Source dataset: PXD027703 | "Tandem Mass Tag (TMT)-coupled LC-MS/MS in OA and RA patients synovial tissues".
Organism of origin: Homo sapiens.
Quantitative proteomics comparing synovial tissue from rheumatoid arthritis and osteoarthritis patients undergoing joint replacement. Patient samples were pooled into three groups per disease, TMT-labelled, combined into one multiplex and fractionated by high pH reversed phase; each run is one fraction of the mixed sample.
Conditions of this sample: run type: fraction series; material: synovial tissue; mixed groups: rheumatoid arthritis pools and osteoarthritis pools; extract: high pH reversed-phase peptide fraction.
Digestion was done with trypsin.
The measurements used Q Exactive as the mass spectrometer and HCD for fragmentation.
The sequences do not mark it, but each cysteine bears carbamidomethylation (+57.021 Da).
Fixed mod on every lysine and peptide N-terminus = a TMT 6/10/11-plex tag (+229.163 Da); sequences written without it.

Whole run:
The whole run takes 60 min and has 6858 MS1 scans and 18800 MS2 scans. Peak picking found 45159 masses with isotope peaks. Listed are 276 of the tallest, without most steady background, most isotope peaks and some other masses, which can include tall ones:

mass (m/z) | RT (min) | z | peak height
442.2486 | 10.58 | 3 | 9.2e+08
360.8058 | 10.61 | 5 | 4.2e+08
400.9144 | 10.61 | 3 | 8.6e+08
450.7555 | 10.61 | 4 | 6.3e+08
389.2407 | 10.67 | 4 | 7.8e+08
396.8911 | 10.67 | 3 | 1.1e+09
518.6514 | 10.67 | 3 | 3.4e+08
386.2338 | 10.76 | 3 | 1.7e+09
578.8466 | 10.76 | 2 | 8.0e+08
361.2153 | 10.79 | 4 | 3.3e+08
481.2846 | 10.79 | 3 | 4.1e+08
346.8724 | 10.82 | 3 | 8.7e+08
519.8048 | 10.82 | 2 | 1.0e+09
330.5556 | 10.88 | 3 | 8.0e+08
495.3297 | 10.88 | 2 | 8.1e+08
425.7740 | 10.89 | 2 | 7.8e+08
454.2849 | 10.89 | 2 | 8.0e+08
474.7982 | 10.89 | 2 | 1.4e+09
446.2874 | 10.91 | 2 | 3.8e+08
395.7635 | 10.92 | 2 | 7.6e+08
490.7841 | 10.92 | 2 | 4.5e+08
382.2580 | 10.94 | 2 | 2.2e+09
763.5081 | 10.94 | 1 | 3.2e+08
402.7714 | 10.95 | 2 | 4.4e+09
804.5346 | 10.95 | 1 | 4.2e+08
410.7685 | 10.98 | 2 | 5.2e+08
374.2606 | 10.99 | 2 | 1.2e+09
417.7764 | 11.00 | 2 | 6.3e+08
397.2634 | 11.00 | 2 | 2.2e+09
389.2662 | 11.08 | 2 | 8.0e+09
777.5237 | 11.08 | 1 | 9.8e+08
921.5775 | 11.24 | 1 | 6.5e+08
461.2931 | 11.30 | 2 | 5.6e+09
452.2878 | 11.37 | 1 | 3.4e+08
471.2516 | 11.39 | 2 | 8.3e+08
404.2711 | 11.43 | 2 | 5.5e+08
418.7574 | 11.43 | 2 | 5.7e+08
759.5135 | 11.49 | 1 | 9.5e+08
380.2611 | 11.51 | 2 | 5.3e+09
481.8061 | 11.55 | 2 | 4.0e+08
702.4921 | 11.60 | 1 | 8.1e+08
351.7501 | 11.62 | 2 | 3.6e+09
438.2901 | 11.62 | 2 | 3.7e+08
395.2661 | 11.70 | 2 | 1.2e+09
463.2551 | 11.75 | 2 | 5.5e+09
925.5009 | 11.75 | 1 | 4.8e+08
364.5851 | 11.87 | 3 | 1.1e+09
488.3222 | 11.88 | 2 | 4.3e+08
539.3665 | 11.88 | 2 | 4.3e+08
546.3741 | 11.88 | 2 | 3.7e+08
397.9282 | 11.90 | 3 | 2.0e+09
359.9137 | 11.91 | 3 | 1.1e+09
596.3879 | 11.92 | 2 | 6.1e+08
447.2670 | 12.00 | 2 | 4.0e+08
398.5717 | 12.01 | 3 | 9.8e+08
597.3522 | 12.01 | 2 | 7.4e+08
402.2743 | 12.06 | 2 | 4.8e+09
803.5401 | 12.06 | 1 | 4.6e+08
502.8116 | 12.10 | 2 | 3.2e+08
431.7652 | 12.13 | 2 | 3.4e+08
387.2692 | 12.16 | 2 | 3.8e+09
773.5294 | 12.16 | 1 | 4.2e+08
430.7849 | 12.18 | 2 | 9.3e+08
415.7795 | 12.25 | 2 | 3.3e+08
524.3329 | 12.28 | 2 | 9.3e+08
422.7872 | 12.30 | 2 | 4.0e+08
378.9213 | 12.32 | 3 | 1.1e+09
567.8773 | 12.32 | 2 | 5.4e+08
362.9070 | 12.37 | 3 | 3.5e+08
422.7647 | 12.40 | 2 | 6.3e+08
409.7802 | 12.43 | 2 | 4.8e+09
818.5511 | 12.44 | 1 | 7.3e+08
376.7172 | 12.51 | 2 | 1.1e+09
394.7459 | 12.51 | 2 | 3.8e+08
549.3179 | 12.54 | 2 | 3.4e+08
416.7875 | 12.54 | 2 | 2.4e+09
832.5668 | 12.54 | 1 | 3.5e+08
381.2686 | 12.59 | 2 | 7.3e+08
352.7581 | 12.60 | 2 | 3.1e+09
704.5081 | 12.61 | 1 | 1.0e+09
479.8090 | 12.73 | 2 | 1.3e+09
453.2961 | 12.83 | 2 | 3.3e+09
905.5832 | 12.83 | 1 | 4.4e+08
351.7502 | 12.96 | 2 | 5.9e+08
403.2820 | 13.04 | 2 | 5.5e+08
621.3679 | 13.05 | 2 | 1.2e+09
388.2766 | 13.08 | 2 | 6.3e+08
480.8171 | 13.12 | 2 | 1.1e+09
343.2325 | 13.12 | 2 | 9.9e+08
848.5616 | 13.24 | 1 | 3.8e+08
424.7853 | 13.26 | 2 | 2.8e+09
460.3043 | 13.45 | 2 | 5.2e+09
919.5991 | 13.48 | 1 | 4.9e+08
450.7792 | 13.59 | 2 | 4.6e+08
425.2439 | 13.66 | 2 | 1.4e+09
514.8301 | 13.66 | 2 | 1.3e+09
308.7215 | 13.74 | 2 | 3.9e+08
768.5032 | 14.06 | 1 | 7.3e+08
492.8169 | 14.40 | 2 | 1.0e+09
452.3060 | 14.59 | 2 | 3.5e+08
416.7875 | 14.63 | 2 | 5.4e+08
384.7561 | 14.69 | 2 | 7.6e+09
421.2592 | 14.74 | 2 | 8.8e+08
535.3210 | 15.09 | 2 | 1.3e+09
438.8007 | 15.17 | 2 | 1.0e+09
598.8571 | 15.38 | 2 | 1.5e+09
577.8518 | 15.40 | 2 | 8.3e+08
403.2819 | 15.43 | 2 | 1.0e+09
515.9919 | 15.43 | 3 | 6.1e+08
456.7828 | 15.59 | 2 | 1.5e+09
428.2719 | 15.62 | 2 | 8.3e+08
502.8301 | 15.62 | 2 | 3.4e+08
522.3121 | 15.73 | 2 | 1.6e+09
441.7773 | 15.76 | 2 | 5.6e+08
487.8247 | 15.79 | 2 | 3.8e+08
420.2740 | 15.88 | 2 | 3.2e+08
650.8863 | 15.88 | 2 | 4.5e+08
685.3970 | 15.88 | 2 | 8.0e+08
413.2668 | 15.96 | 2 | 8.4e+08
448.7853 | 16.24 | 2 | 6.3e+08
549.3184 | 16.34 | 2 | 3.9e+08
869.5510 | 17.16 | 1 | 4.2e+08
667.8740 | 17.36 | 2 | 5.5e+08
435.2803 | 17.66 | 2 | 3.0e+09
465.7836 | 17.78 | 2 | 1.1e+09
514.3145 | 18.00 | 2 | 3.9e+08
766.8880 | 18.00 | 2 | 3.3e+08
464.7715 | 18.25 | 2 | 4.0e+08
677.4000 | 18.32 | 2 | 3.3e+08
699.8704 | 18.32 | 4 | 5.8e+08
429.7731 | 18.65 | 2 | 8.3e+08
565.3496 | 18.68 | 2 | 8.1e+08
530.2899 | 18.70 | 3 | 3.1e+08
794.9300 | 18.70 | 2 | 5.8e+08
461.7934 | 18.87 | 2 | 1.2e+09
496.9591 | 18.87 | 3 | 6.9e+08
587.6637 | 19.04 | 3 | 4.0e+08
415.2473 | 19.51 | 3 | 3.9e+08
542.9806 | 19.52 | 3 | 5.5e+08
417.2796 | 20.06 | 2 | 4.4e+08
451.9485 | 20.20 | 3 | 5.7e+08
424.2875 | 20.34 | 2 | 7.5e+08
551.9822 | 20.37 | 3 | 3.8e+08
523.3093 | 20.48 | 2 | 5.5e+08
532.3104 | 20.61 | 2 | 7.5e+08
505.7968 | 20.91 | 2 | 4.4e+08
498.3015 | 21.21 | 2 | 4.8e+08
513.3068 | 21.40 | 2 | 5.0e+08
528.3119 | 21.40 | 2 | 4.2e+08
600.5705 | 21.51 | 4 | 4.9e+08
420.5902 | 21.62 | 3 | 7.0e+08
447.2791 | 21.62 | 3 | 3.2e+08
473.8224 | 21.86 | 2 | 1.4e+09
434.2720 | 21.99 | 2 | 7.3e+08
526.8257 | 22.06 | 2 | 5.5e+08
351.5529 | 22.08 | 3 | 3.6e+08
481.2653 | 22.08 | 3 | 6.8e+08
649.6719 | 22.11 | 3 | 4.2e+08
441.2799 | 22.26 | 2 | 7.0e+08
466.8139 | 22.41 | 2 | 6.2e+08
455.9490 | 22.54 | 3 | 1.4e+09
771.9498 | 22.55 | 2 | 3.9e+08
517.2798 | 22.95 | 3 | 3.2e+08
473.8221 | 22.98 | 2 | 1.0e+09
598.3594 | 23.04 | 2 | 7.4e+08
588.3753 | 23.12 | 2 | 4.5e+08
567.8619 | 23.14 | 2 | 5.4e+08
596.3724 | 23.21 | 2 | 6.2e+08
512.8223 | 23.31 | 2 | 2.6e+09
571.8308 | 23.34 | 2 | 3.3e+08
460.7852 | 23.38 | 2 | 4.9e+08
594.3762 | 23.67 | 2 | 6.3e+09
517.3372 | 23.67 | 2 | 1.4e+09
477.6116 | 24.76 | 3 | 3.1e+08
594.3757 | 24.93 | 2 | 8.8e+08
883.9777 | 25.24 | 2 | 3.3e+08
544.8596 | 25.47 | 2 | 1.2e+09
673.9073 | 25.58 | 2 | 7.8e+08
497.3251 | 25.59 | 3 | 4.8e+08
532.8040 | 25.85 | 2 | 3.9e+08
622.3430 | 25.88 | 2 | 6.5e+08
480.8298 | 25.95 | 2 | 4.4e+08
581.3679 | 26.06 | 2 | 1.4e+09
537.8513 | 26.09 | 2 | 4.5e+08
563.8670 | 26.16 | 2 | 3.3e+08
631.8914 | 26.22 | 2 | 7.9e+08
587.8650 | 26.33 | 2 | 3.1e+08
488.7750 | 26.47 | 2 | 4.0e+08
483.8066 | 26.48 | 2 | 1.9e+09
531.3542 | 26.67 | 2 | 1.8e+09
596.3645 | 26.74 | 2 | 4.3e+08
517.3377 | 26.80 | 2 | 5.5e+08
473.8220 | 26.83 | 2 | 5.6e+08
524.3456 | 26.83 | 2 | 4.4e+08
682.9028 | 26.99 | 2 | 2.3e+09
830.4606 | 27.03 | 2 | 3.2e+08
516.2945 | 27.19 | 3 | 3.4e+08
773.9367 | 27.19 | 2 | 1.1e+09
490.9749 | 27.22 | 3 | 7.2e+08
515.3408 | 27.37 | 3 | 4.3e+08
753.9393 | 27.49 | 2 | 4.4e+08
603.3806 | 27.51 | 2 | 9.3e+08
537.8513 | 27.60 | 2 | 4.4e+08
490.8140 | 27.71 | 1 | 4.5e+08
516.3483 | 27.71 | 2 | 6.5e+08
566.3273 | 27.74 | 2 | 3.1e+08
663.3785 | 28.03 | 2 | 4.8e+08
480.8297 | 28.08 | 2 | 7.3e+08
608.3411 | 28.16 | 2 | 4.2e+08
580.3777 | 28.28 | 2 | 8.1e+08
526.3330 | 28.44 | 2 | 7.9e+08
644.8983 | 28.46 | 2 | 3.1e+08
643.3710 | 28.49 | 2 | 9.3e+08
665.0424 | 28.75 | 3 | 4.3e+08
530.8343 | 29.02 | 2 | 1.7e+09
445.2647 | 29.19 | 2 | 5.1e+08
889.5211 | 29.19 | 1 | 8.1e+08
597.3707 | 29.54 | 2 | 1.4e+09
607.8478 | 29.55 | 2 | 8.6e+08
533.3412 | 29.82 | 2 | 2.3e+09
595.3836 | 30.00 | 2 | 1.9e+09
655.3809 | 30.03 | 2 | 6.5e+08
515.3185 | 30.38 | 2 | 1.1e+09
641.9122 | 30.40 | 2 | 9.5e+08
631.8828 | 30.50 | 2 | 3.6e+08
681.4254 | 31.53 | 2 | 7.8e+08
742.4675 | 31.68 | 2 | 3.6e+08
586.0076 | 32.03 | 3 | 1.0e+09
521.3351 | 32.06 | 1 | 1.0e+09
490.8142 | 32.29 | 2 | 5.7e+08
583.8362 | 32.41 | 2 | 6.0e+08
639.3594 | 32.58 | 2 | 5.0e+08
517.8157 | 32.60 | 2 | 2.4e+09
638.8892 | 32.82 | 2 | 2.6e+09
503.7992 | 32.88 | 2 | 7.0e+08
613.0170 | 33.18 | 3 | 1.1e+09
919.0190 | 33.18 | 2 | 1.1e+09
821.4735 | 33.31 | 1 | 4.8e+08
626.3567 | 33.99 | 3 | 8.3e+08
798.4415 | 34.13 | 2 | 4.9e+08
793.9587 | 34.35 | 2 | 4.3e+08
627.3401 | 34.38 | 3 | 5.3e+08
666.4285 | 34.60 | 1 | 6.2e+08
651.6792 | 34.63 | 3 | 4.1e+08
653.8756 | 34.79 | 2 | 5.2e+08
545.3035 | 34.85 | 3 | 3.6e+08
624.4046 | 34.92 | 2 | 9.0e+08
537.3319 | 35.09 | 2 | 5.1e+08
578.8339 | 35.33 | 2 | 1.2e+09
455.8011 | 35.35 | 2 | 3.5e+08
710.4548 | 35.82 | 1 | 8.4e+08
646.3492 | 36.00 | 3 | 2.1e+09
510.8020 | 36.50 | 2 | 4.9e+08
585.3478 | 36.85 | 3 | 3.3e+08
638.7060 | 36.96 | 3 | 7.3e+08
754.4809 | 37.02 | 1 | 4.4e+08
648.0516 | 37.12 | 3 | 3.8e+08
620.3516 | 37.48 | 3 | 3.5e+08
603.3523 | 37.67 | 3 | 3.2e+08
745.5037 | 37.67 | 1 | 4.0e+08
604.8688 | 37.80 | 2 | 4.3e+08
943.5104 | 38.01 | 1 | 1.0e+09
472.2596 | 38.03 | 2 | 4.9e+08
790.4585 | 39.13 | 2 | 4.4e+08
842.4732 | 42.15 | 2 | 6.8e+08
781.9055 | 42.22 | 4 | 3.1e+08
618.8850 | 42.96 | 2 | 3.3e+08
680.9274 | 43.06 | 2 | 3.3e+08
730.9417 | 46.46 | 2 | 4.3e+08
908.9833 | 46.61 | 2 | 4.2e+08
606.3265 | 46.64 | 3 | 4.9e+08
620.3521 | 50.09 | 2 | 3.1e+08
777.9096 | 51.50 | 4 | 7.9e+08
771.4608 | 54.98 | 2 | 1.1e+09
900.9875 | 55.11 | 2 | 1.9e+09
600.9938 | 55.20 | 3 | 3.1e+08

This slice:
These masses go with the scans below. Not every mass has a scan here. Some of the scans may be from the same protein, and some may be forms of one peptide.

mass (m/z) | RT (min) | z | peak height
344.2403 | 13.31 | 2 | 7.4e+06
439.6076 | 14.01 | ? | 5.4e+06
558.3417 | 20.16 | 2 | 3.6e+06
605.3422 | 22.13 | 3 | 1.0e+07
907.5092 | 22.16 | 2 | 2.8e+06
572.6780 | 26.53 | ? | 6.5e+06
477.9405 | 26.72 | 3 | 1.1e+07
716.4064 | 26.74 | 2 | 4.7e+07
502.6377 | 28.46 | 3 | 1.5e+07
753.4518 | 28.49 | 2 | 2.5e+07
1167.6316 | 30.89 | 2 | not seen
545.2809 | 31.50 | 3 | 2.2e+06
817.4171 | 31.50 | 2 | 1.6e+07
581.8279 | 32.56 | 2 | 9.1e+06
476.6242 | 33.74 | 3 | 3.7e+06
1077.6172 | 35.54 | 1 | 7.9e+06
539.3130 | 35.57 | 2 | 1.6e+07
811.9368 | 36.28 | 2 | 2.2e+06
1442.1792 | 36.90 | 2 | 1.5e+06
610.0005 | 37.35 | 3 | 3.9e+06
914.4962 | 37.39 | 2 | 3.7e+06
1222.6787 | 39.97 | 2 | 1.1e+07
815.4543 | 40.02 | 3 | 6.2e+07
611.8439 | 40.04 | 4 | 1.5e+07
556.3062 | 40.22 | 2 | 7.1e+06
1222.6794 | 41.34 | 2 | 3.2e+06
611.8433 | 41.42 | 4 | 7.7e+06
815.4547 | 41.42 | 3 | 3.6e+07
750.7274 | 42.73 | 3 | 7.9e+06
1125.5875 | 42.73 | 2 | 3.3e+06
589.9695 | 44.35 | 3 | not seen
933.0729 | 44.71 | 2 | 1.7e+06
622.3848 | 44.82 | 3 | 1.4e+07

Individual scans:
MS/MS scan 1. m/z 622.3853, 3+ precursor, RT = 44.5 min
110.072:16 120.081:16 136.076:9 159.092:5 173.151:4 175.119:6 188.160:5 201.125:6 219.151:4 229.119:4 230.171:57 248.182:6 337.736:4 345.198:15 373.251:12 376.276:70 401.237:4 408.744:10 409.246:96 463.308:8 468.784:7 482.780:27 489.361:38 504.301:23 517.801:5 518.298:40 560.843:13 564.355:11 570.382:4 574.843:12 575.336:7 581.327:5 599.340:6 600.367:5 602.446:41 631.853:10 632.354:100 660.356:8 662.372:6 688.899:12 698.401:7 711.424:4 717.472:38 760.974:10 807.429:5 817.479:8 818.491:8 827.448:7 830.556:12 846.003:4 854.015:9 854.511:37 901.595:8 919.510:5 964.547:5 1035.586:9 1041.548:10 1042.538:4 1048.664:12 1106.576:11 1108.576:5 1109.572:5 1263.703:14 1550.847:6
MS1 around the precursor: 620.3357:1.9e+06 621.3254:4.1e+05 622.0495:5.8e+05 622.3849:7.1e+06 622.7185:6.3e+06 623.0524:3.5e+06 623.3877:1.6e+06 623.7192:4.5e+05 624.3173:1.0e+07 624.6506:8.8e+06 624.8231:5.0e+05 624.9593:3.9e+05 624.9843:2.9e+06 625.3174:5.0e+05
Best candidate: DKDFAIDIIK (confidence 99%)
Peak labels: b7++ = 632.354, b3++ = 409.246, y1 = 376.276, cleaved tag = 230.171, y3 = 602.446, b5++ = 518.298, y2 = 489.361, y4 = 717.472, b4++ = 482.780, imm(F) = 120.081, b1 = 345.198, b7 = 1263.703, b6++ = 574.843, b8++ = 688.899, y5 = 830.556, y7 = 1048.664, y9++ = 760.974, b5 = 1035.586, b3 = 817.479, y6 = 901.595, internal-ID-CO = 201.125, b4 = 964.547, internal-ID = 229.119

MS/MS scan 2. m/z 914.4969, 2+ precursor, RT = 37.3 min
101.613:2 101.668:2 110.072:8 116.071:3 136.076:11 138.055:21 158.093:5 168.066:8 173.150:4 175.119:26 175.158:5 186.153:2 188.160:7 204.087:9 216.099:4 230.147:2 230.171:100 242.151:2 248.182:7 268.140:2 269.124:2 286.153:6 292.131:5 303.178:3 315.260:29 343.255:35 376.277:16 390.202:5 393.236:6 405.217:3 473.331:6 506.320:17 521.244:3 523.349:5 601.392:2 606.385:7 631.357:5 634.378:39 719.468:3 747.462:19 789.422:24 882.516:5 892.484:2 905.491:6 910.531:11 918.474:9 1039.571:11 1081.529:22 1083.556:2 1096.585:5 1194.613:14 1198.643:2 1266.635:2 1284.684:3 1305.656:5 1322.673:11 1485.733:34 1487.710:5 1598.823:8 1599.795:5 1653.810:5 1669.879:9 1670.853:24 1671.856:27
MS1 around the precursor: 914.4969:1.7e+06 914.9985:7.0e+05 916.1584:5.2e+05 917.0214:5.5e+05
Best candidate: IYQIYEGTSQIQR (confidence 99%)
Peak labels: cleaved tag = 230.171, b3 = 634.378, b1 = 343.255, y12 = 1485.733, a1 = 315.260, y1 = 175.119, y7 = 789.422, y9 = 1081.529, b4 = 747.462, b2 = 506.320, y10 = 1194.613, imm(Y) = 136.076, b6 = 1039.571, b5 = 910.531, y11 = 1322.673, y8 = 918.474, a3 = 606.385, prec-H2O++ = 905.491, y2-NH3 = 286.153, b7 = 1096.585, y11-NH3 = 1305.656, y5 = 631.357, y1-NH3 = 158.093, internal-YQ = 292.131, internal-SQ = 216.099, internal-YQI = 405.217, y2 = 303.178, a4 = 719.468, b9 = 1284.684, internal-QI = 242.151

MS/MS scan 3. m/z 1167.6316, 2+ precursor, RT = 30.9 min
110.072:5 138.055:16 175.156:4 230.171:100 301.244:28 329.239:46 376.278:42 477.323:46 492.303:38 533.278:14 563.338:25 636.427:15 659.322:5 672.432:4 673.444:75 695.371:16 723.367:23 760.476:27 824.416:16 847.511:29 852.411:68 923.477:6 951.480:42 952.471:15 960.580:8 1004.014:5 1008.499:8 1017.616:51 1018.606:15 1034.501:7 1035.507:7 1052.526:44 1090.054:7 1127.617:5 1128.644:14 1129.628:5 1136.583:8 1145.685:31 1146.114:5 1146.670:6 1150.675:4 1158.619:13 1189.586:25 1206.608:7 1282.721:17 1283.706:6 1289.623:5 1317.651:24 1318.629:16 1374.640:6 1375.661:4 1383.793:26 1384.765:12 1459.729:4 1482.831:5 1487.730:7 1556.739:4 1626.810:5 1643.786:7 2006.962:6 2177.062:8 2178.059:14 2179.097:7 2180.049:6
Best candidate: VYACEVTHQGLSSPVTK (confidence 99%)
Peak labels: cleaved tag = 230.171, y4 = 673.444, b5 = 852.411, y8 = 1017.616, b1 = 329.239, y2 = 477.323, b7 = 1052.526, y1 = 376.278, b6 = 951.480, b2 = 492.303, y9 = 1145.685, y6 = 847.511, a1 = 301.244, y5 = 760.476, y11 = 1383.793, b8 = 1189.586, b3 = 563.338, b9 = 1317.651, b4 = 723.367, y10 = 1282.721, a5 = 824.416, a4 = 695.371, y9-NH3 = 1128.644, prec-H2O++ = 1158.619, y7 = 960.580, b7-H2O iso1 = 1035.507, b7-H2O = 1034.501, b13-H2O = 1643.786, b11 = 1487.730, imm(H) = 110.072, y12 = 1482.831, b9++ = 659.322

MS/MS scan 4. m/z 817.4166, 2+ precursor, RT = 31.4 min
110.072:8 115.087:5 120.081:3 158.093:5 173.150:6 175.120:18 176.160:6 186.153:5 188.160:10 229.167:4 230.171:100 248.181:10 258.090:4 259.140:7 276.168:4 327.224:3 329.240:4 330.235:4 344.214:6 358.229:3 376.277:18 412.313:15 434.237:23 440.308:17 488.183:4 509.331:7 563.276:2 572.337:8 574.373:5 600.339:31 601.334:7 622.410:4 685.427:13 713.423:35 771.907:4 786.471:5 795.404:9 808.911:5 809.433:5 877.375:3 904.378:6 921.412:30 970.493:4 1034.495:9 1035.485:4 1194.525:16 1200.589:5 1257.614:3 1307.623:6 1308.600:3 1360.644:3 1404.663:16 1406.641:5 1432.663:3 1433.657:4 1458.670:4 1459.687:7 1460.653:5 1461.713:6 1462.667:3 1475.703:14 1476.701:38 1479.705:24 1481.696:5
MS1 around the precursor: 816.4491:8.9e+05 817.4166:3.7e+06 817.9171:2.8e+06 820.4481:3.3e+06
Best candidate: PICLPCTEGTTR (confidence 99%)
Peak labels: cleaved tag = 230.171, b4 = 713.423, b3 = 600.339, y8 = 921.412, y4 = 434.237, y1 = 175.120, b2 = 440.308, y10 = 1194.525, a2 = 412.313, a4 = 685.427, y9 = 1034.495, y2-NH3 = 259.140, y11 = 1307.623, y8-NH3 = 904.378, b8 = 1200.589, y1-NH3 = 158.093, prec-NH3++ = 808.911, internal-PCTE = 488.183, y2 = 276.168, b1 = 327.224, b9 = 1257.614, y5 = 563.276

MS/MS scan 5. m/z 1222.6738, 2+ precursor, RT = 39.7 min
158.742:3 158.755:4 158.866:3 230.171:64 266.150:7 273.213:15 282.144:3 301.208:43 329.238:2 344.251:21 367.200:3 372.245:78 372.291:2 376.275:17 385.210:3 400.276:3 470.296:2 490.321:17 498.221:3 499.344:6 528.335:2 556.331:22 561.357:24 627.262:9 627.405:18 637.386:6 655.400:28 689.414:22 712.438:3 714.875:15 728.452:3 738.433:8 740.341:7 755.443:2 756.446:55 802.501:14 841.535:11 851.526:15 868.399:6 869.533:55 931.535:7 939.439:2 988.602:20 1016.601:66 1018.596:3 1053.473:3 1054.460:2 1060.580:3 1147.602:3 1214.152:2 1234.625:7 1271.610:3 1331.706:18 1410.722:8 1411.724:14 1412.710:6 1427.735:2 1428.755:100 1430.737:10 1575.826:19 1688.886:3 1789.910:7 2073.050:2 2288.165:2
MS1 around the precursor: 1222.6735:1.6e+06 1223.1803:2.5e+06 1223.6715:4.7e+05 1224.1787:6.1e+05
Best candidate: AAPSVTLFPPSSEELQANK (confidence 99%)
Peak labels: y11 = 1428.755, b2 = 372.245, b8 = 1016.601, cleaved tag = 230.171, b6 = 756.446, b7 = 869.533, b1 = 301.208, b5 = 655.400, y3 = 561.357, y4 = 689.414, b4 = 556.331, a2 = 344.251, a8 = 988.602, y12 = 1575.826, a5 = 627.405, y10 = 1331.706, y2 = 490.321, y1 = 376.275, b7-H2O = 851.526, a1 = 273.213, y11++ = 714.875, y11-NH3 = 1411.724, y5 = 802.501, a7 = 841.535, internal-PPSSEE = 627.262, b6-H2O = 738.433, y6 = 931.535, b5-H2O = 637.386, a6 = 728.452, internal-PPSSE = 498.221, y8 = 1147.602, y13 = 1688.886, internal-PSVT = 385.210, internal-PPS = 282.144, y7 = 1060.580, a4 = 528.335, prec-NH3++ = 1214.152

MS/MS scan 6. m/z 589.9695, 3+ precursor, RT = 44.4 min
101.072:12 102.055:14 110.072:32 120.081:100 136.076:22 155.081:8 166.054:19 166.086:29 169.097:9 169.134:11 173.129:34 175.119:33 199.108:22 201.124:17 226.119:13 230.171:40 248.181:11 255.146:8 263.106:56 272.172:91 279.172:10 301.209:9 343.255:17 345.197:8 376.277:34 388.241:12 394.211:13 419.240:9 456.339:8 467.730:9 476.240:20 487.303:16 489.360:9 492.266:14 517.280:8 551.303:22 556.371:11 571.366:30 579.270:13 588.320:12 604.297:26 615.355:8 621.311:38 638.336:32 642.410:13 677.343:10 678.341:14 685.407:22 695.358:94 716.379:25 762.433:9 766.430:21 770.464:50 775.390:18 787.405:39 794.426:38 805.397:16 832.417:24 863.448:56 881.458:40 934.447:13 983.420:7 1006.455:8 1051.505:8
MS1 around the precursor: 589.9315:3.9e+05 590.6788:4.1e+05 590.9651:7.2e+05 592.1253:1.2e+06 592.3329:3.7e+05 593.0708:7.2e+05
Best candidate: MDQLSSDFQALQR (confidence 98%)
Peak labels: imm(F) = 120.081, cleaved tag = 230.171, y1 = 175.119, b3 = 604.297, b2 = 476.240, y4 = 487.303, imm(Q) = 101.072, y6 = 762.433, y5 = 615.355, y9 = 1051.505, b7 = 1006.455

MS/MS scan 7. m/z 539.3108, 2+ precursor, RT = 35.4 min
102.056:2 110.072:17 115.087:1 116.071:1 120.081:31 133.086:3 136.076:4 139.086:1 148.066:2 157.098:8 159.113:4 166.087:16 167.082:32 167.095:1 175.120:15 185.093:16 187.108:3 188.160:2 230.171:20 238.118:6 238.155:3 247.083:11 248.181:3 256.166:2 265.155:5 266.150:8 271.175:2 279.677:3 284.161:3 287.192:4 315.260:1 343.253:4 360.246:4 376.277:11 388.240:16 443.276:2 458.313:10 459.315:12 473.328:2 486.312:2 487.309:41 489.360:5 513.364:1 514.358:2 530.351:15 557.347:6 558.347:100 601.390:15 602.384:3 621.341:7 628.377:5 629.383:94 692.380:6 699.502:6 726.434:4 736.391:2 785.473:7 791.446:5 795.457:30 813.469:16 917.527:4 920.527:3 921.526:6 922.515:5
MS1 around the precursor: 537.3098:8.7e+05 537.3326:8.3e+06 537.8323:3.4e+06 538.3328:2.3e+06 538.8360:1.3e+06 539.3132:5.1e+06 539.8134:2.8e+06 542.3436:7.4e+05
Best candidate: GTVAAPSVF (confidence 99%)
Peak labels: b4 = 558.347, b5 = 629.383, b3 = 487.309, internal-PS-H2O = 167.082, imm(F) = 120.081, b7-H2O = 795.457, cleaved tag = 230.171, y1 = 166.087, internal-PS = 185.093, b2 = 388.240, b7 = 813.469, a5 = 601.390, a4 = 530.351, a3 = 459.315, internal-PS-CO = 157.098, internal-PSV-H2O = 266.150, a7 = 785.473, y2 = 265.155, internal-SV-CO = 159.113, a2 = 360.246, b6 = 726.434, b1 = 287.192, internal-PSV = 284.161, internal-SV = 187.108

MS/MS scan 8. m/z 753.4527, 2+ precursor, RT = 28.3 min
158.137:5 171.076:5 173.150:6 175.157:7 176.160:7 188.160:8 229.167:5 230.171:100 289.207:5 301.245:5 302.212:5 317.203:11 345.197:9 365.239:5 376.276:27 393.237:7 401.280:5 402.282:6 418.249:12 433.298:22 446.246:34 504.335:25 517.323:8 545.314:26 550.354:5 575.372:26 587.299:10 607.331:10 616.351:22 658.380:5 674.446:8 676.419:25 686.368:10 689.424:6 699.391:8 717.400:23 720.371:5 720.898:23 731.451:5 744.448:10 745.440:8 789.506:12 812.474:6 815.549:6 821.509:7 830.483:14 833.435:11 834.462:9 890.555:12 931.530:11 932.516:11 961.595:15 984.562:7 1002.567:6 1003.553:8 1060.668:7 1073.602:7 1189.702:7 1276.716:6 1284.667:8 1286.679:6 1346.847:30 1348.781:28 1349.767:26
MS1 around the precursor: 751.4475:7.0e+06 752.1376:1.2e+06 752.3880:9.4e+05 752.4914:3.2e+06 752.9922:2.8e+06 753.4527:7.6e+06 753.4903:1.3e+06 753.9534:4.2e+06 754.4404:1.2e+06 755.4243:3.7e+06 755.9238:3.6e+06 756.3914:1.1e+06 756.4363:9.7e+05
Best candidate: SEVATLTAAGK (confidence 99%)
Peak labels: cleaved tag = 230.171, b2 = 446.246, y1 = 376.276, y4 = 575.372, b3 = 545.314, y3 = 504.335, y5 = 676.419, b5 = 717.400, y2 = 433.298, b4 = 616.351, y8 = 961.595, b6 = 830.483, y7 = 890.555, a2 = 418.249, y6 = 789.506, b1 = 317.203, b7 = 931.530, prec-H2O++ = 744.448, b5-H2O = 699.391, a3 = 517.323, y10 = 1189.702, b8-H2O = 984.562, b9 = 1073.602, y9 = 1060.668, b6-H2O = 812.474, b8 = 1002.567, a1 = 289.207

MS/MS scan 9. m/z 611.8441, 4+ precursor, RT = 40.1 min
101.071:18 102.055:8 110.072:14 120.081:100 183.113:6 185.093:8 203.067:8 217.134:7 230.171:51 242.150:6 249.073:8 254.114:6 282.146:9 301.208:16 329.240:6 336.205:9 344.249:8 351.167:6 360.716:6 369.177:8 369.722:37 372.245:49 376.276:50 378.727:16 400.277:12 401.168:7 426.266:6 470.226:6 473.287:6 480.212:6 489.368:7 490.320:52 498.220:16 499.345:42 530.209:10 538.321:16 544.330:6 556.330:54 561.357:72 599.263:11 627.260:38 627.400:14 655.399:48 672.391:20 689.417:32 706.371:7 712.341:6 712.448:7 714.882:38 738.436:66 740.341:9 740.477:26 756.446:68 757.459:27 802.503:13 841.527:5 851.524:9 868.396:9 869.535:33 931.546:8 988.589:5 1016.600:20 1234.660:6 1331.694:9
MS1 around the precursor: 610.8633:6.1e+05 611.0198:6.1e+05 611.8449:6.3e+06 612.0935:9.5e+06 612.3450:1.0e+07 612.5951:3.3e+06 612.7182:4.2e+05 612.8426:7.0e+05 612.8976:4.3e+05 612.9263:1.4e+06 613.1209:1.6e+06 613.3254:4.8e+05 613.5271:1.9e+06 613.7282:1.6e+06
The same neutral mass as scan 5, at another charge and at about the same time. The peaks in common include scan 5's y1, y2, y3, y4, y5, y6, y10 and y11++.
Best candidate: AAPSVTLFPPSSEELQANK (confidence 99%)
Peak labels: imm(F) = 120.081, y3 = 561.357, b6 = 756.446, b6-H2O = 738.436, b4 = 556.330, y2 = 490.320, cleaved tag = 230.171, y1 = 376.276, b2 = 372.245, b5 = 655.399, internal-PPSSEE = 627.260, y11++ = 714.882, b7 = 869.535, y4 = 689.417, y4-NH3 = 672.391, b8 = 1016.600, imm(Q) = 101.071, internal-PPSSE = 498.220, b4-H2O = 538.321, b1 = 301.208, a5 = 627.400, y5 = 802.503, internal-PSSEE = 530.209, internal-PPS = 282.146, y10 = 1331.694, b7-H2O = 851.524, y6 = 931.546, a2 = 344.249, internal-PS = 185.093, imm(E) = 102.055, internal-PPSS = 369.177, y11-NH3++ = 706.371, internal-PSSE = 401.168, y9 = 1234.660, y3-NH3 = 544.330, internal-LQ = 242.150

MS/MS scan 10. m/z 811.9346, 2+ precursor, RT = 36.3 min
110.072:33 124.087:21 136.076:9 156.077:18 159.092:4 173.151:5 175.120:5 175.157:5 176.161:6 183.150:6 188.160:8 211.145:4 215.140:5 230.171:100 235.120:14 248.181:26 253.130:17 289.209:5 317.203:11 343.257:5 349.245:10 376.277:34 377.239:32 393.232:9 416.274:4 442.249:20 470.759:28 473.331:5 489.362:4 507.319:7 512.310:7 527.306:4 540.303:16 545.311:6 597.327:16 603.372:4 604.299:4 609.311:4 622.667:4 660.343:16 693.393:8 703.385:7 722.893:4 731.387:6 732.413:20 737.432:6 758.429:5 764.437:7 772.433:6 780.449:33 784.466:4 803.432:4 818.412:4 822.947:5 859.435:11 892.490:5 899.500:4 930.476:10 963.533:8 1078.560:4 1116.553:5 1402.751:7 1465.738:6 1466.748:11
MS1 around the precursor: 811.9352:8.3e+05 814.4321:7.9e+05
Best candidate: SVEDAQAWMK (confidence 99%)
Peak labels: cleaved tag = 230.171, y1 = 376.277, b4 = 660.343, b1 = 317.203, b6 = 859.435, b7 = 930.476, y6 = 963.533, y3 = 693.393, y4 = 764.437, a5 = 703.385, y2 = 507.319, b3 = 545.311, b5 = 731.387, b8 = 1116.553, y5 = 892.490, a1 = 289.209, b3-H2O = 527.306, y7 = 1078.560, imm(W) = 159.092, y8++ = 604.299, prec-NH3++ = 803.432, b2 = 416.274

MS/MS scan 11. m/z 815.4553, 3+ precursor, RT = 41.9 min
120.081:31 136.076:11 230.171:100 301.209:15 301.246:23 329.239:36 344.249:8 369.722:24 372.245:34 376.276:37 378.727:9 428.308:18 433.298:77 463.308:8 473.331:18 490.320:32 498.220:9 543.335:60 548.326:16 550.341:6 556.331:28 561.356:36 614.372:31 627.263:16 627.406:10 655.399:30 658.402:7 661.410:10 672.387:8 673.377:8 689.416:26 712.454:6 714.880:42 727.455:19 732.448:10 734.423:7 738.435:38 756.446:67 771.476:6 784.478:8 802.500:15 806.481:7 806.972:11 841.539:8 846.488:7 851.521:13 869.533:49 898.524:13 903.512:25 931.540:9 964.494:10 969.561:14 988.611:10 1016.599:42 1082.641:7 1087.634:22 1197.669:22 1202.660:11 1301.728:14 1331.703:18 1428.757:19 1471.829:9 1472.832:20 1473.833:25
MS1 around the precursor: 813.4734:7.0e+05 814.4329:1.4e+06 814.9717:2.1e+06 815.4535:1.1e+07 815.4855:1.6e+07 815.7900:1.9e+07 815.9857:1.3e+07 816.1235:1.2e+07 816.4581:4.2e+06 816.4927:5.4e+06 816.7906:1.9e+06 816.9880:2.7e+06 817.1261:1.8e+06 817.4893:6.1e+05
The same neutral mass as scan 9, in a different charge state, but 2 min later. The peaks in common include scan 9's y1, y2, y3, y4, y5, y6, y10 and y11++.
Best candidate: AAPSVTLFPPSSEELQANK (confidence 99%)
Peak labels: cleaved tag = 230.171, b6 = 756.446, b7 = 869.533, y11++ = 714.880, b8 = 1016.599, b6-H2O = 738.435, y1 = 376.276, y3 = 561.356, b2 = 372.245, y2 = 490.320, imm(F) = 120.081, b5 = 655.399, b4 = 556.331, y4 = 689.416, y11 = 1428.757, y10 = 1331.703, internal-PPSSEE = 627.263, y5 = 802.500, b1 = 301.209, b7-H2O = 851.521, a8 = 988.611, a5 = 627.406, y6 = 931.540, internal-PPSSE = 498.220, y4-NH3 = 672.387, a7 = 841.539, a2 = 344.249

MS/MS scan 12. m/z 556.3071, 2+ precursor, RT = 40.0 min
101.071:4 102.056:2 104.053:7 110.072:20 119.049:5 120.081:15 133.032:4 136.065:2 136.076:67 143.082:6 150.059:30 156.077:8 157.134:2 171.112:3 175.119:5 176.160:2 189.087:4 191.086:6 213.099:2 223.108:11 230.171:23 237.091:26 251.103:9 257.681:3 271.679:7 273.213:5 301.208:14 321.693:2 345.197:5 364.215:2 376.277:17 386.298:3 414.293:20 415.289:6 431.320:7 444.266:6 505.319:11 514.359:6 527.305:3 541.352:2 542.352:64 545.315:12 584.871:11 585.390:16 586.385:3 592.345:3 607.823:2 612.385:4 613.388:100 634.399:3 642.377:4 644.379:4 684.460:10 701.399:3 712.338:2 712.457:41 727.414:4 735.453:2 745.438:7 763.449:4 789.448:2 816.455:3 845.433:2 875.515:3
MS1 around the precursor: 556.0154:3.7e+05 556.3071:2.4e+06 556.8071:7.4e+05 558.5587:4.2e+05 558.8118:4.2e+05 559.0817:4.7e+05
Best candidate: ALQAVYSM (confidence 99%)
Peak labels: b4 = 613.388, imm(Y) = 136.076, b3 = 542.352, b5 = 712.457, y1 = 150.059, y2 = 237.091, cleaved tag = 230.171, b2 = 414.293, a4 = 585.390, b1 = 301.208, internal-YS-CO = 223.108, a5 = 684.460, internal-YS = 251.103, imm(M) = 104.053, a3 = 514.359, a1 = 273.213, imm(Q) = 101.071, b6 = 875.515, a2 = 386.298, internal-AV = 171.112

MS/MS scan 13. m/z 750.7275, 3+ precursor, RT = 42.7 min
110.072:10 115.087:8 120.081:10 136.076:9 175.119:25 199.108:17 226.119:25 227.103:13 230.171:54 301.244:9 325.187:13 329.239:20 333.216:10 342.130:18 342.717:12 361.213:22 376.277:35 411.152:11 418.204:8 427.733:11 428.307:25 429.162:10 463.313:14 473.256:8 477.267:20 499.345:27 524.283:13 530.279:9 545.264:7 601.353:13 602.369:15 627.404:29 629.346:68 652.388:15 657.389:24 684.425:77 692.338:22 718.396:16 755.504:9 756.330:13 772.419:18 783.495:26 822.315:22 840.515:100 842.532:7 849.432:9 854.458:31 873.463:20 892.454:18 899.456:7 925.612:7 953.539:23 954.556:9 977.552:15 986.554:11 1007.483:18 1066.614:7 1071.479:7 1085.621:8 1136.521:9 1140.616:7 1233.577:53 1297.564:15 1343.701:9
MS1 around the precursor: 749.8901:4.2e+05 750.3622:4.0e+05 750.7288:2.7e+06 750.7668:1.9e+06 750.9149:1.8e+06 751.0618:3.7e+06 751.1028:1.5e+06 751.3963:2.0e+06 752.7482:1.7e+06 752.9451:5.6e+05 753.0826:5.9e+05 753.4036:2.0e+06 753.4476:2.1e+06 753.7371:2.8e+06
Best candidate: VVAQGVGIPEDSIFTM(+15.99)ADR (confidence 99%)
Peak labels: b7 = 840.515, b5 = 684.425, cleaved tag = 230.171, y11-CH4SO = 1233.577, b4 = 627.404, b3 = 499.345, b6 = 783.495, b2 = 428.307, y1 = 175.119, y6-CH4SO = 692.338, b1 = 329.239, y9-CH4SO = 1007.483, y8-CH4SO = 892.454, internal-PED = 342.130, y11 = 1297.564, y6 = 756.330, imm(F) = 120.081, internal-PEDS = 429.162, y10-CH4SO = 1136.521, a6 = 755.504, a1 = 301.244, y9 = 1071.479

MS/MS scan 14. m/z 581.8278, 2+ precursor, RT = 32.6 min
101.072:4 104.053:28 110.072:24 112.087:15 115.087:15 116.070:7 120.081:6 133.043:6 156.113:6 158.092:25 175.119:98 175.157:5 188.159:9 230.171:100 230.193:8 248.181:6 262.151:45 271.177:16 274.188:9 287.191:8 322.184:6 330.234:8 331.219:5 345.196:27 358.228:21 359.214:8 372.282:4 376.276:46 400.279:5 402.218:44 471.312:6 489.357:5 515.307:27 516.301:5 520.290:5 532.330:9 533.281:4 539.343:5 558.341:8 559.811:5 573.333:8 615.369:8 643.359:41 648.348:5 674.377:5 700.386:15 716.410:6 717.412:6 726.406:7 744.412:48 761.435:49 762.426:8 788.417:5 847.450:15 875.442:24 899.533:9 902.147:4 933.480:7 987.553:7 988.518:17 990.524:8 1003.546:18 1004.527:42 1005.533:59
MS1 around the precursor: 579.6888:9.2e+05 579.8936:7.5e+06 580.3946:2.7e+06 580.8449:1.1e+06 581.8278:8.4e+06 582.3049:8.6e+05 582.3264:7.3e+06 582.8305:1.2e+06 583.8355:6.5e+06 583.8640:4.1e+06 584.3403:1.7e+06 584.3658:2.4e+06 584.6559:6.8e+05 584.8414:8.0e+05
Best candidate: GDLQTMLR (confidence 99%)
Peak labels: cleaved tag = 230.171, y1 = 175.119, y6 = 761.435, b5 = 744.412, b2 = 402.218, b4 = 643.359, imm(M) = 104.053, b3 = 515.307, y1-NH3 = 158.092, b6 = 875.442, b7 = 988.518, y2-NH3 = 271.177, imm(R-NH3) = 112.087, a6 = 847.450, b1 = 287.191, a4 = 615.369, b5-H2O = 726.406, a5 = 716.410, y4 = 520.290, y5 = 648.348, imm(Q) = 101.072

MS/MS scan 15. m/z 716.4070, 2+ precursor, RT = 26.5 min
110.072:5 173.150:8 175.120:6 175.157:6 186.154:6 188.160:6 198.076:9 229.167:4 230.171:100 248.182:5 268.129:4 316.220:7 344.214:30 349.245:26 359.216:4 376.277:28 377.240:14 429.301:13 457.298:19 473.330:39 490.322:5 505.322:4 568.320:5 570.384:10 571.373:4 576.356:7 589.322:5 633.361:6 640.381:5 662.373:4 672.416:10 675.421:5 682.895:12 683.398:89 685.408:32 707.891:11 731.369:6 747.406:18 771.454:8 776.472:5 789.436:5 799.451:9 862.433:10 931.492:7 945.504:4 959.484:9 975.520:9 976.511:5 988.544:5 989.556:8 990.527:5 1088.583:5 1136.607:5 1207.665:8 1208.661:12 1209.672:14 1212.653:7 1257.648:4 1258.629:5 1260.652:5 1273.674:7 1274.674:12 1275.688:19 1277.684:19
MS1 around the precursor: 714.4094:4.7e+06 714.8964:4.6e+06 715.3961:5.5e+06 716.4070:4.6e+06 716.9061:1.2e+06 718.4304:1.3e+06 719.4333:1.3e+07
Best candidate: NILDNCPK (confidence 99%)
Peak labels: cleaved tag = 230.171, y2 = 473.330, b4 = 685.408, b1 = 344.214, y1 = 376.277, b2 = 457.298, y4 = 747.406, a2 = 429.301, prec-NH3++ = 707.891, y5 = 862.433, b3 = 570.384, b6 = 959.484, y6 = 975.520, b5 = 799.451, a5 = 771.454, a6 = 931.492, a1 = 316.220, y3 = 633.361

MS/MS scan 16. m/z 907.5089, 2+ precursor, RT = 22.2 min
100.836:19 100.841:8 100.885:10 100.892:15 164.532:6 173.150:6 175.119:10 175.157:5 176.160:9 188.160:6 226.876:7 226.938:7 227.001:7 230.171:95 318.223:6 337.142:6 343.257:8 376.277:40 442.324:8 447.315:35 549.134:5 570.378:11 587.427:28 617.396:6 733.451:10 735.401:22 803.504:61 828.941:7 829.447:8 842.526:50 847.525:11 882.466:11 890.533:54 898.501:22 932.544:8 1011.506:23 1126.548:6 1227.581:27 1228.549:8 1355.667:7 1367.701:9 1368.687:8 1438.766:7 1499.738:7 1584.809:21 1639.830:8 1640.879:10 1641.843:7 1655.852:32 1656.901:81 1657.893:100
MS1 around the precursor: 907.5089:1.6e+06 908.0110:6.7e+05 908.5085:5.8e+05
Best candidate: KTDEFCQAK (confidence 99%)
Peak labels: cleaved tag = 230.171, b3 = 803.504, y1 = 376.277, y2 = 447.315, b1 = 587.427, y8 = 1227.581, y6 = 1011.506, y4 = 735.401, prec-H2O++ = 898.501, y5 = 882.466, b7 = 1367.701, b4 = 932.544, b8 = 1438.766, y7 = 1126.548

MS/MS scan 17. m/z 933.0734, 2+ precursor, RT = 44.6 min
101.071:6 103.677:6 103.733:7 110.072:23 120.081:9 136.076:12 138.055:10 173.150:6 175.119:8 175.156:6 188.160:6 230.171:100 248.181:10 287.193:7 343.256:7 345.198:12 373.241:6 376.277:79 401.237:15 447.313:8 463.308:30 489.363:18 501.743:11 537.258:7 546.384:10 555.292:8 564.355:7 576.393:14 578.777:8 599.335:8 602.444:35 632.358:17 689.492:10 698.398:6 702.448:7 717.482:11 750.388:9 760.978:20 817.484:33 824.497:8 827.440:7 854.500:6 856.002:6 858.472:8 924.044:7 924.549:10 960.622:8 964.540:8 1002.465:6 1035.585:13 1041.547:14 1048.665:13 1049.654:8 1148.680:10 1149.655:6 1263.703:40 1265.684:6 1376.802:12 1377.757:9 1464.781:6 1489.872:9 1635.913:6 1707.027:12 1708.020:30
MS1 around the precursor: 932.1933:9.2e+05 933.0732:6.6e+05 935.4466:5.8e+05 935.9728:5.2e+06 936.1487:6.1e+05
Same neutral mass as scan 1, at another charge and at about the same time. Recurring here: scan 1's b7, b7++, y1, y2, y3, y4, y7 and y9++.
Best candidate: DKDFAIDIIK (confidence 99%)
Peak labels: cleaved tag = 230.171, y1 = 376.277, b7 = 1263.703, y3 = 602.444, b3 = 817.484, y9++ = 760.978, y2 = 489.363, b7++ = 632.358, y7 = 1048.665, b5 = 1035.585, b1 = 345.198, b8 = 1376.802, y4 = 717.482, b6 = 1148.680, prec-NH3++ = 924.549, b9 = 1489.872, imm(F) = 120.081, b4 = 964.540, b2 = 702.448

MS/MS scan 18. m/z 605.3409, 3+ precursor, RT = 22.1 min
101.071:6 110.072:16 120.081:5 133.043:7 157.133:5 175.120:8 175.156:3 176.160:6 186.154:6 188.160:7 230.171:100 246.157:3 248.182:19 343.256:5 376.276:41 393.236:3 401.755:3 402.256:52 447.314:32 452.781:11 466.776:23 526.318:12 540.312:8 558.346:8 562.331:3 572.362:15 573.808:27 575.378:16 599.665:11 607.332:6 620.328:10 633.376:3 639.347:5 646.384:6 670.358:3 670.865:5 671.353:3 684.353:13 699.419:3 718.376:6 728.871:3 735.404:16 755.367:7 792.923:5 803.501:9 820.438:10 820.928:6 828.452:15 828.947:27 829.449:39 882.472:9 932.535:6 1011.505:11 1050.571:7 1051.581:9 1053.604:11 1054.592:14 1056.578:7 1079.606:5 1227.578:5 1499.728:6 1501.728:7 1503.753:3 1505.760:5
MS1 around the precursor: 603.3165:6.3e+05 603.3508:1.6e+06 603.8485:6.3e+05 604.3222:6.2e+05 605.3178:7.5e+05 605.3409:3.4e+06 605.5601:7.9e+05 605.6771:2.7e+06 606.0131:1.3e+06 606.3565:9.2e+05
The same neutral mass as scan 16, at another charge and at about the same time. Recurring here: that scan's b3, b4, y1, y2, y4, y5, y6 and y8.
Best candidate: KTDEFCQAK (confidence 99%)
Peak labels: cleaved tag = 230.171, b3++ = 402.256, y1 = 376.276, y2 = 447.314, b4++ = 466.776, y3 = 575.378, y4 = 735.404, b7++ = 684.353, prec-NH3+++ = 599.665, y6 = 1011.505, b6++ = 620.328, y5 = 882.472, b3 = 803.501, b5++ = 540.312, y3-NH3 = 558.346, imm(C(cam)) = 133.043, b4 = 932.535, imm(Q) = 101.071, y4-NH3 = 718.376, y8 = 1227.578, imm(F) = 120.081, b5 = 1079.606

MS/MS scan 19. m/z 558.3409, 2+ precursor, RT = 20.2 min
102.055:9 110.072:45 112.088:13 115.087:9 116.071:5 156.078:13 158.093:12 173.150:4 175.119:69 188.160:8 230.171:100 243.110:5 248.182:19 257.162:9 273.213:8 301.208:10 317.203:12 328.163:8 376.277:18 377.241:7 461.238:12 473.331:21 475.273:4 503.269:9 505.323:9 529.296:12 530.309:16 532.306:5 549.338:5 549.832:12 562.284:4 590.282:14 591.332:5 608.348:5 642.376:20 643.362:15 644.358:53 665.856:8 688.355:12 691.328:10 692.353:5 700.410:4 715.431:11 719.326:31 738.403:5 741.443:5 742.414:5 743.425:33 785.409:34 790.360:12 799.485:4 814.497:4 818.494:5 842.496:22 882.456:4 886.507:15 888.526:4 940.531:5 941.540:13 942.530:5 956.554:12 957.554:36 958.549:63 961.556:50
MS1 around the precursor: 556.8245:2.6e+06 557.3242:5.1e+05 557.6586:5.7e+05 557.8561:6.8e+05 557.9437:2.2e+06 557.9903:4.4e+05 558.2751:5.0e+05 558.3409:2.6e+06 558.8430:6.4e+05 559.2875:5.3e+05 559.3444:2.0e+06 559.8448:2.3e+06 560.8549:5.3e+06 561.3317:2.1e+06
Best candidate: SVNNVVVR (confidence 99%)
Peak labels: cleaved tag = 230.171, y1 = 175.119, b4 = 644.358, b5 = 743.425, b6 = 842.496, imm(R-NH3) = 112.088, b1 = 317.203, y1-NH3 = 158.093, prec-NH3++ = 549.832, a5 = 715.431, y2-NH3 = 257.162, internal-VNN = 328.163, prec-H2O++ = 549.338, y6 = 700.410, a6 = 814.497, y7 = 799.485

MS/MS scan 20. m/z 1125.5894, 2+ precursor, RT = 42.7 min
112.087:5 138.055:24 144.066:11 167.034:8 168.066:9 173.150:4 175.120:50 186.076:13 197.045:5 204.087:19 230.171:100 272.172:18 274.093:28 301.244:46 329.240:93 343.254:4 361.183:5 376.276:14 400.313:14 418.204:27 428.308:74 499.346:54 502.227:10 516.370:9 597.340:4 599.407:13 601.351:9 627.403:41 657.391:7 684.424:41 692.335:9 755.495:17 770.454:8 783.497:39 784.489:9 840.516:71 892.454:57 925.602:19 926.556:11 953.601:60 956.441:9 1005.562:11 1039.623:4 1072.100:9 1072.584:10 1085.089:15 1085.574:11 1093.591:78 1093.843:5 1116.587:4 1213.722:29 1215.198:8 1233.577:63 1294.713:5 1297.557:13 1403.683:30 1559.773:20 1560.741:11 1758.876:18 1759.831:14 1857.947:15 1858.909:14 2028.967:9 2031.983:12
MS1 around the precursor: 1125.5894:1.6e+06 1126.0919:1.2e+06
The same neutral mass as scan 13, in a different charge state and at about the same time. Recurring here: that scan's b1, b2, b3, b4, b5, b6, b7 and y1.
Best candidate: VVAQGVGIPEDSIFTM(+15.99)ADR (confidence 99%)
Peak labels: cleaved tag = 230.171, b1 = 329.240, prec-CH4SO++ = 1093.591, b2 = 428.308, b7 = 840.516, y11-CH4SO = 1233.577, b8 = 953.601, y8-CH4SO = 892.454, b3 = 499.346, y1 = 175.120, a1 = 301.244, b4 = 627.403, b5 = 684.424, b6 = 783.497, y13-CH4SO = 1403.683, y15-CH4SO = 1559.773, a8 = 925.602, y17-CH4SO = 1758.876, a6 = 755.495, y18-CH4SO = 1857.947, a2 = 400.313, a4 = 599.407, y6-CH4SO = 692.335, y3 = 361.183, b11 = 1294.713, imm(R-NH3) = 112.087, prec-H2O++ = 1116.587

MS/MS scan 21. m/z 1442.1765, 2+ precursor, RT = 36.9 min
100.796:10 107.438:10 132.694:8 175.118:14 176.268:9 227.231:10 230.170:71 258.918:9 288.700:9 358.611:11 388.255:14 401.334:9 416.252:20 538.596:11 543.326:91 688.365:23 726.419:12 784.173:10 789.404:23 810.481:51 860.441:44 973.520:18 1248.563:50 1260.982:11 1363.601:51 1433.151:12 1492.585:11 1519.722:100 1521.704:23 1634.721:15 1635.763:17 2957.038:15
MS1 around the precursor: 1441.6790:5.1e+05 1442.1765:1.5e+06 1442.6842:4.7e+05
Best candidate: WSGQTAICDN(+0.98)GAGYCSNPGIPIGTR as its M+1 isotope (confidence 90%)
Peak labels: y15 = 1519.722, y5 = 543.326, cleaved tag = 230.170, b10 = 1363.601, y8 = 810.481, b6 = 860.441, b5 = 789.404, b4 = 688.365, b1 = 416.252, b7 = 973.520, a1 = 388.255, y1 = 175.118, prec-NH3++ = 1433.151

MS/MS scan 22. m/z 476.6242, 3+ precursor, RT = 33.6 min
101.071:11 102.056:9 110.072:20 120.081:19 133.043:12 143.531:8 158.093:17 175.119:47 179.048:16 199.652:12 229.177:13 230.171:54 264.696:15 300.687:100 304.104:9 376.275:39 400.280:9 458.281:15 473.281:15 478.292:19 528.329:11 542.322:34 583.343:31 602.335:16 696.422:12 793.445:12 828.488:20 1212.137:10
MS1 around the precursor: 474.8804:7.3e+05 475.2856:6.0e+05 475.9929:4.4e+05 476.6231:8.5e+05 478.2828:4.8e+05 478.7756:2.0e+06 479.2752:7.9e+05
Best candidate: RVDLLEQVAR (confidence 98%)
Peak labels: b3++ = 300.687, cleaved tag = 230.171, y1 = 175.119, b7++ = 542.322, b3-NH3 = 583.343, y7 = 828.488, b6++ = 478.292, y1-NH3 = 158.093, y4 = 473.281, b4-NH3 = 696.422, imm(Q) = 101.071, imm(E) = 102.056

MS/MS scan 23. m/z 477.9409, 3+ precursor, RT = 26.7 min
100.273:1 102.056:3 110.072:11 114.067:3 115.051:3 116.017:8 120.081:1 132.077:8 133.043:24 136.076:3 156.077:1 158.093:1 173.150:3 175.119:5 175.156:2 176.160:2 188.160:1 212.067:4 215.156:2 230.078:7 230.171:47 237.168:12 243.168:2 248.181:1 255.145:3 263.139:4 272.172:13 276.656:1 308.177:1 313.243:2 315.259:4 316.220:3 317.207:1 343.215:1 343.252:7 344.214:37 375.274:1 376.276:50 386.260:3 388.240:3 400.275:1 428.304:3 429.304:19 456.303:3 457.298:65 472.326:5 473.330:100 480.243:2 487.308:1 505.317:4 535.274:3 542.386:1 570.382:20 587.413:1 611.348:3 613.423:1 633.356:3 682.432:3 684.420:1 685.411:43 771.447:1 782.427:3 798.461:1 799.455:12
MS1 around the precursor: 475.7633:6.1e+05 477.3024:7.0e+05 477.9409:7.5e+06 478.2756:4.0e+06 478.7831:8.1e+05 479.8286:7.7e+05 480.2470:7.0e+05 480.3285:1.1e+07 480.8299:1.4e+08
The same neutral mass as scan 15, at another charge and at about the same time. Shared peaks include scan 15's b1, b2, b3, b4, b5, y1, y2 and y3.
Best candidate: NILDNCPK (confidence 99%)
Peak labels: y2 = 473.330, b2 = 457.298, y1 = 376.276, cleaved tag = 230.171, b4 = 685.411, b1 = 344.214, imm(C(cam)) = 133.043, b3 = 570.382, a2 = 429.304, y2++ = 237.168, b5 = 799.455, internal-DN = 230.078, y2-NH3 = 456.303, y3 = 633.356, b5-NH3 = 782.427, a1 = 316.220, a3 = 542.386

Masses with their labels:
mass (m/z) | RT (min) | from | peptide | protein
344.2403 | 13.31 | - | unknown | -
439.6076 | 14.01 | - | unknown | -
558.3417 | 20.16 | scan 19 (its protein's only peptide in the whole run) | SVNNVVVR | ATRN (rests on one peptide)
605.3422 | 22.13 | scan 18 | KTDEFCQAK | LEMD2
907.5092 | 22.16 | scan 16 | KTDEFCQAK | LEMD2
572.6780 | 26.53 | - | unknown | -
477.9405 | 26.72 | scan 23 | NILDNCPK | THBS4
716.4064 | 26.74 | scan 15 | NILDNCPK | THBS4
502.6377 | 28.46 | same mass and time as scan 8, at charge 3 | SEVATLTAAGK | ATP5F1C
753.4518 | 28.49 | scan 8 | SEVATLTAAGK | ATP5F1C
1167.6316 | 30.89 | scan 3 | VYACEVTHQGLSSPVTK | Immunoglobulin kappa light chain (P0DOX7) (or a close relative)
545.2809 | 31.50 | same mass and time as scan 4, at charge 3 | PICLPCTEGTTR | CFB
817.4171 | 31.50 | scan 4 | PICLPCTEGTTR | CFB
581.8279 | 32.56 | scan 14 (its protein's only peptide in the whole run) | GDLQTMLR | SUN1 (rests on one peptide)
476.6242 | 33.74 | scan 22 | RVDLLEQVAR | SYNE3
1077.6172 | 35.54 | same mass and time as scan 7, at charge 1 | GTVAAPSVF | Immunoglobulin kappa light chain (P0DOX7)
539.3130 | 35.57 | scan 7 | GTVAAPSVF | Immunoglobulin kappa light chain (P0DOX7)
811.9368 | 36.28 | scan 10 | SVEDAQAWMK | SYNE3
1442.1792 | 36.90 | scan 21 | WSGQTAICDN(+0.98)GAGYCSNPGIPIGTR as its M+1 isotope | CFB
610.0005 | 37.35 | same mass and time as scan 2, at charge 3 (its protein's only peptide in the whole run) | IYQIYEGTSQIQR | ACADM (rests on one peptide)
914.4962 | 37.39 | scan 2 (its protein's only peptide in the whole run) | IYQIYEGTSQIQR | ACADM (rests on one peptide)
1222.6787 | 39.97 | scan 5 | AAPSVTLFPPSSEELQANK | IGLC2 (or a close relative)
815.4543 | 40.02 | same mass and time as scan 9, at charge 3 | AAPSVTLFPPSSEELQANK | IGLC2 (or a close relative)
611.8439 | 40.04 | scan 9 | AAPSVTLFPPSSEELQANK | IGLC2 (or a close relative)
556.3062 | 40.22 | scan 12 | ALQAVYSM | CFB
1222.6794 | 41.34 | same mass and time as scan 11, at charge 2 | AAPSVTLFPPSSEELQANK | IGLC2 (or a close relative)
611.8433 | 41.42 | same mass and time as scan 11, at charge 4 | AAPSVTLFPPSSEELQANK | IGLC2 (or a close relative)
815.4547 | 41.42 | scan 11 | AAPSVTLFPPSSEELQANK | IGLC2 (or a close relative)
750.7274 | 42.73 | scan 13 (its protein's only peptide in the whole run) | VVAQGVGIPEDSIFTM(+15.99)ADR | AMBP (rests on one peptide)
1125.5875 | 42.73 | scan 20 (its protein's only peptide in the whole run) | VVAQGVGIPEDSIFTM(+15.99)ADR | AMBP (rests on one peptide)
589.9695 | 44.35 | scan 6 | MDQLSSDFQALQR | SYNE3
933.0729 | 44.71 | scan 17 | DKDFAIDIIK | PPA1
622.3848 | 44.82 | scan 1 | DKDFAIDIIK | PPA1

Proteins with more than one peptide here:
- Scans 3 and 7: 2 peptides of Immunoglobulin kappa light chain (P0DOX7). These scans cover residues 108-116 and 191-207 of its 214 residues. 1 of the peptides could also come from a close relative.
- Scans 4, 12 and 21: 3 peptides of Complement factor B (CFB, P00751). These scans cover residues 151-175, 358-365 and 594-605 of its 764 residues.
- Scans 6, 10 and 22: 3 peptides of Nesprin-3 (SYNE3, Q6ZMZ3). These scans cover residues 12-21, 211-220 and 622-634 of its 975 residues.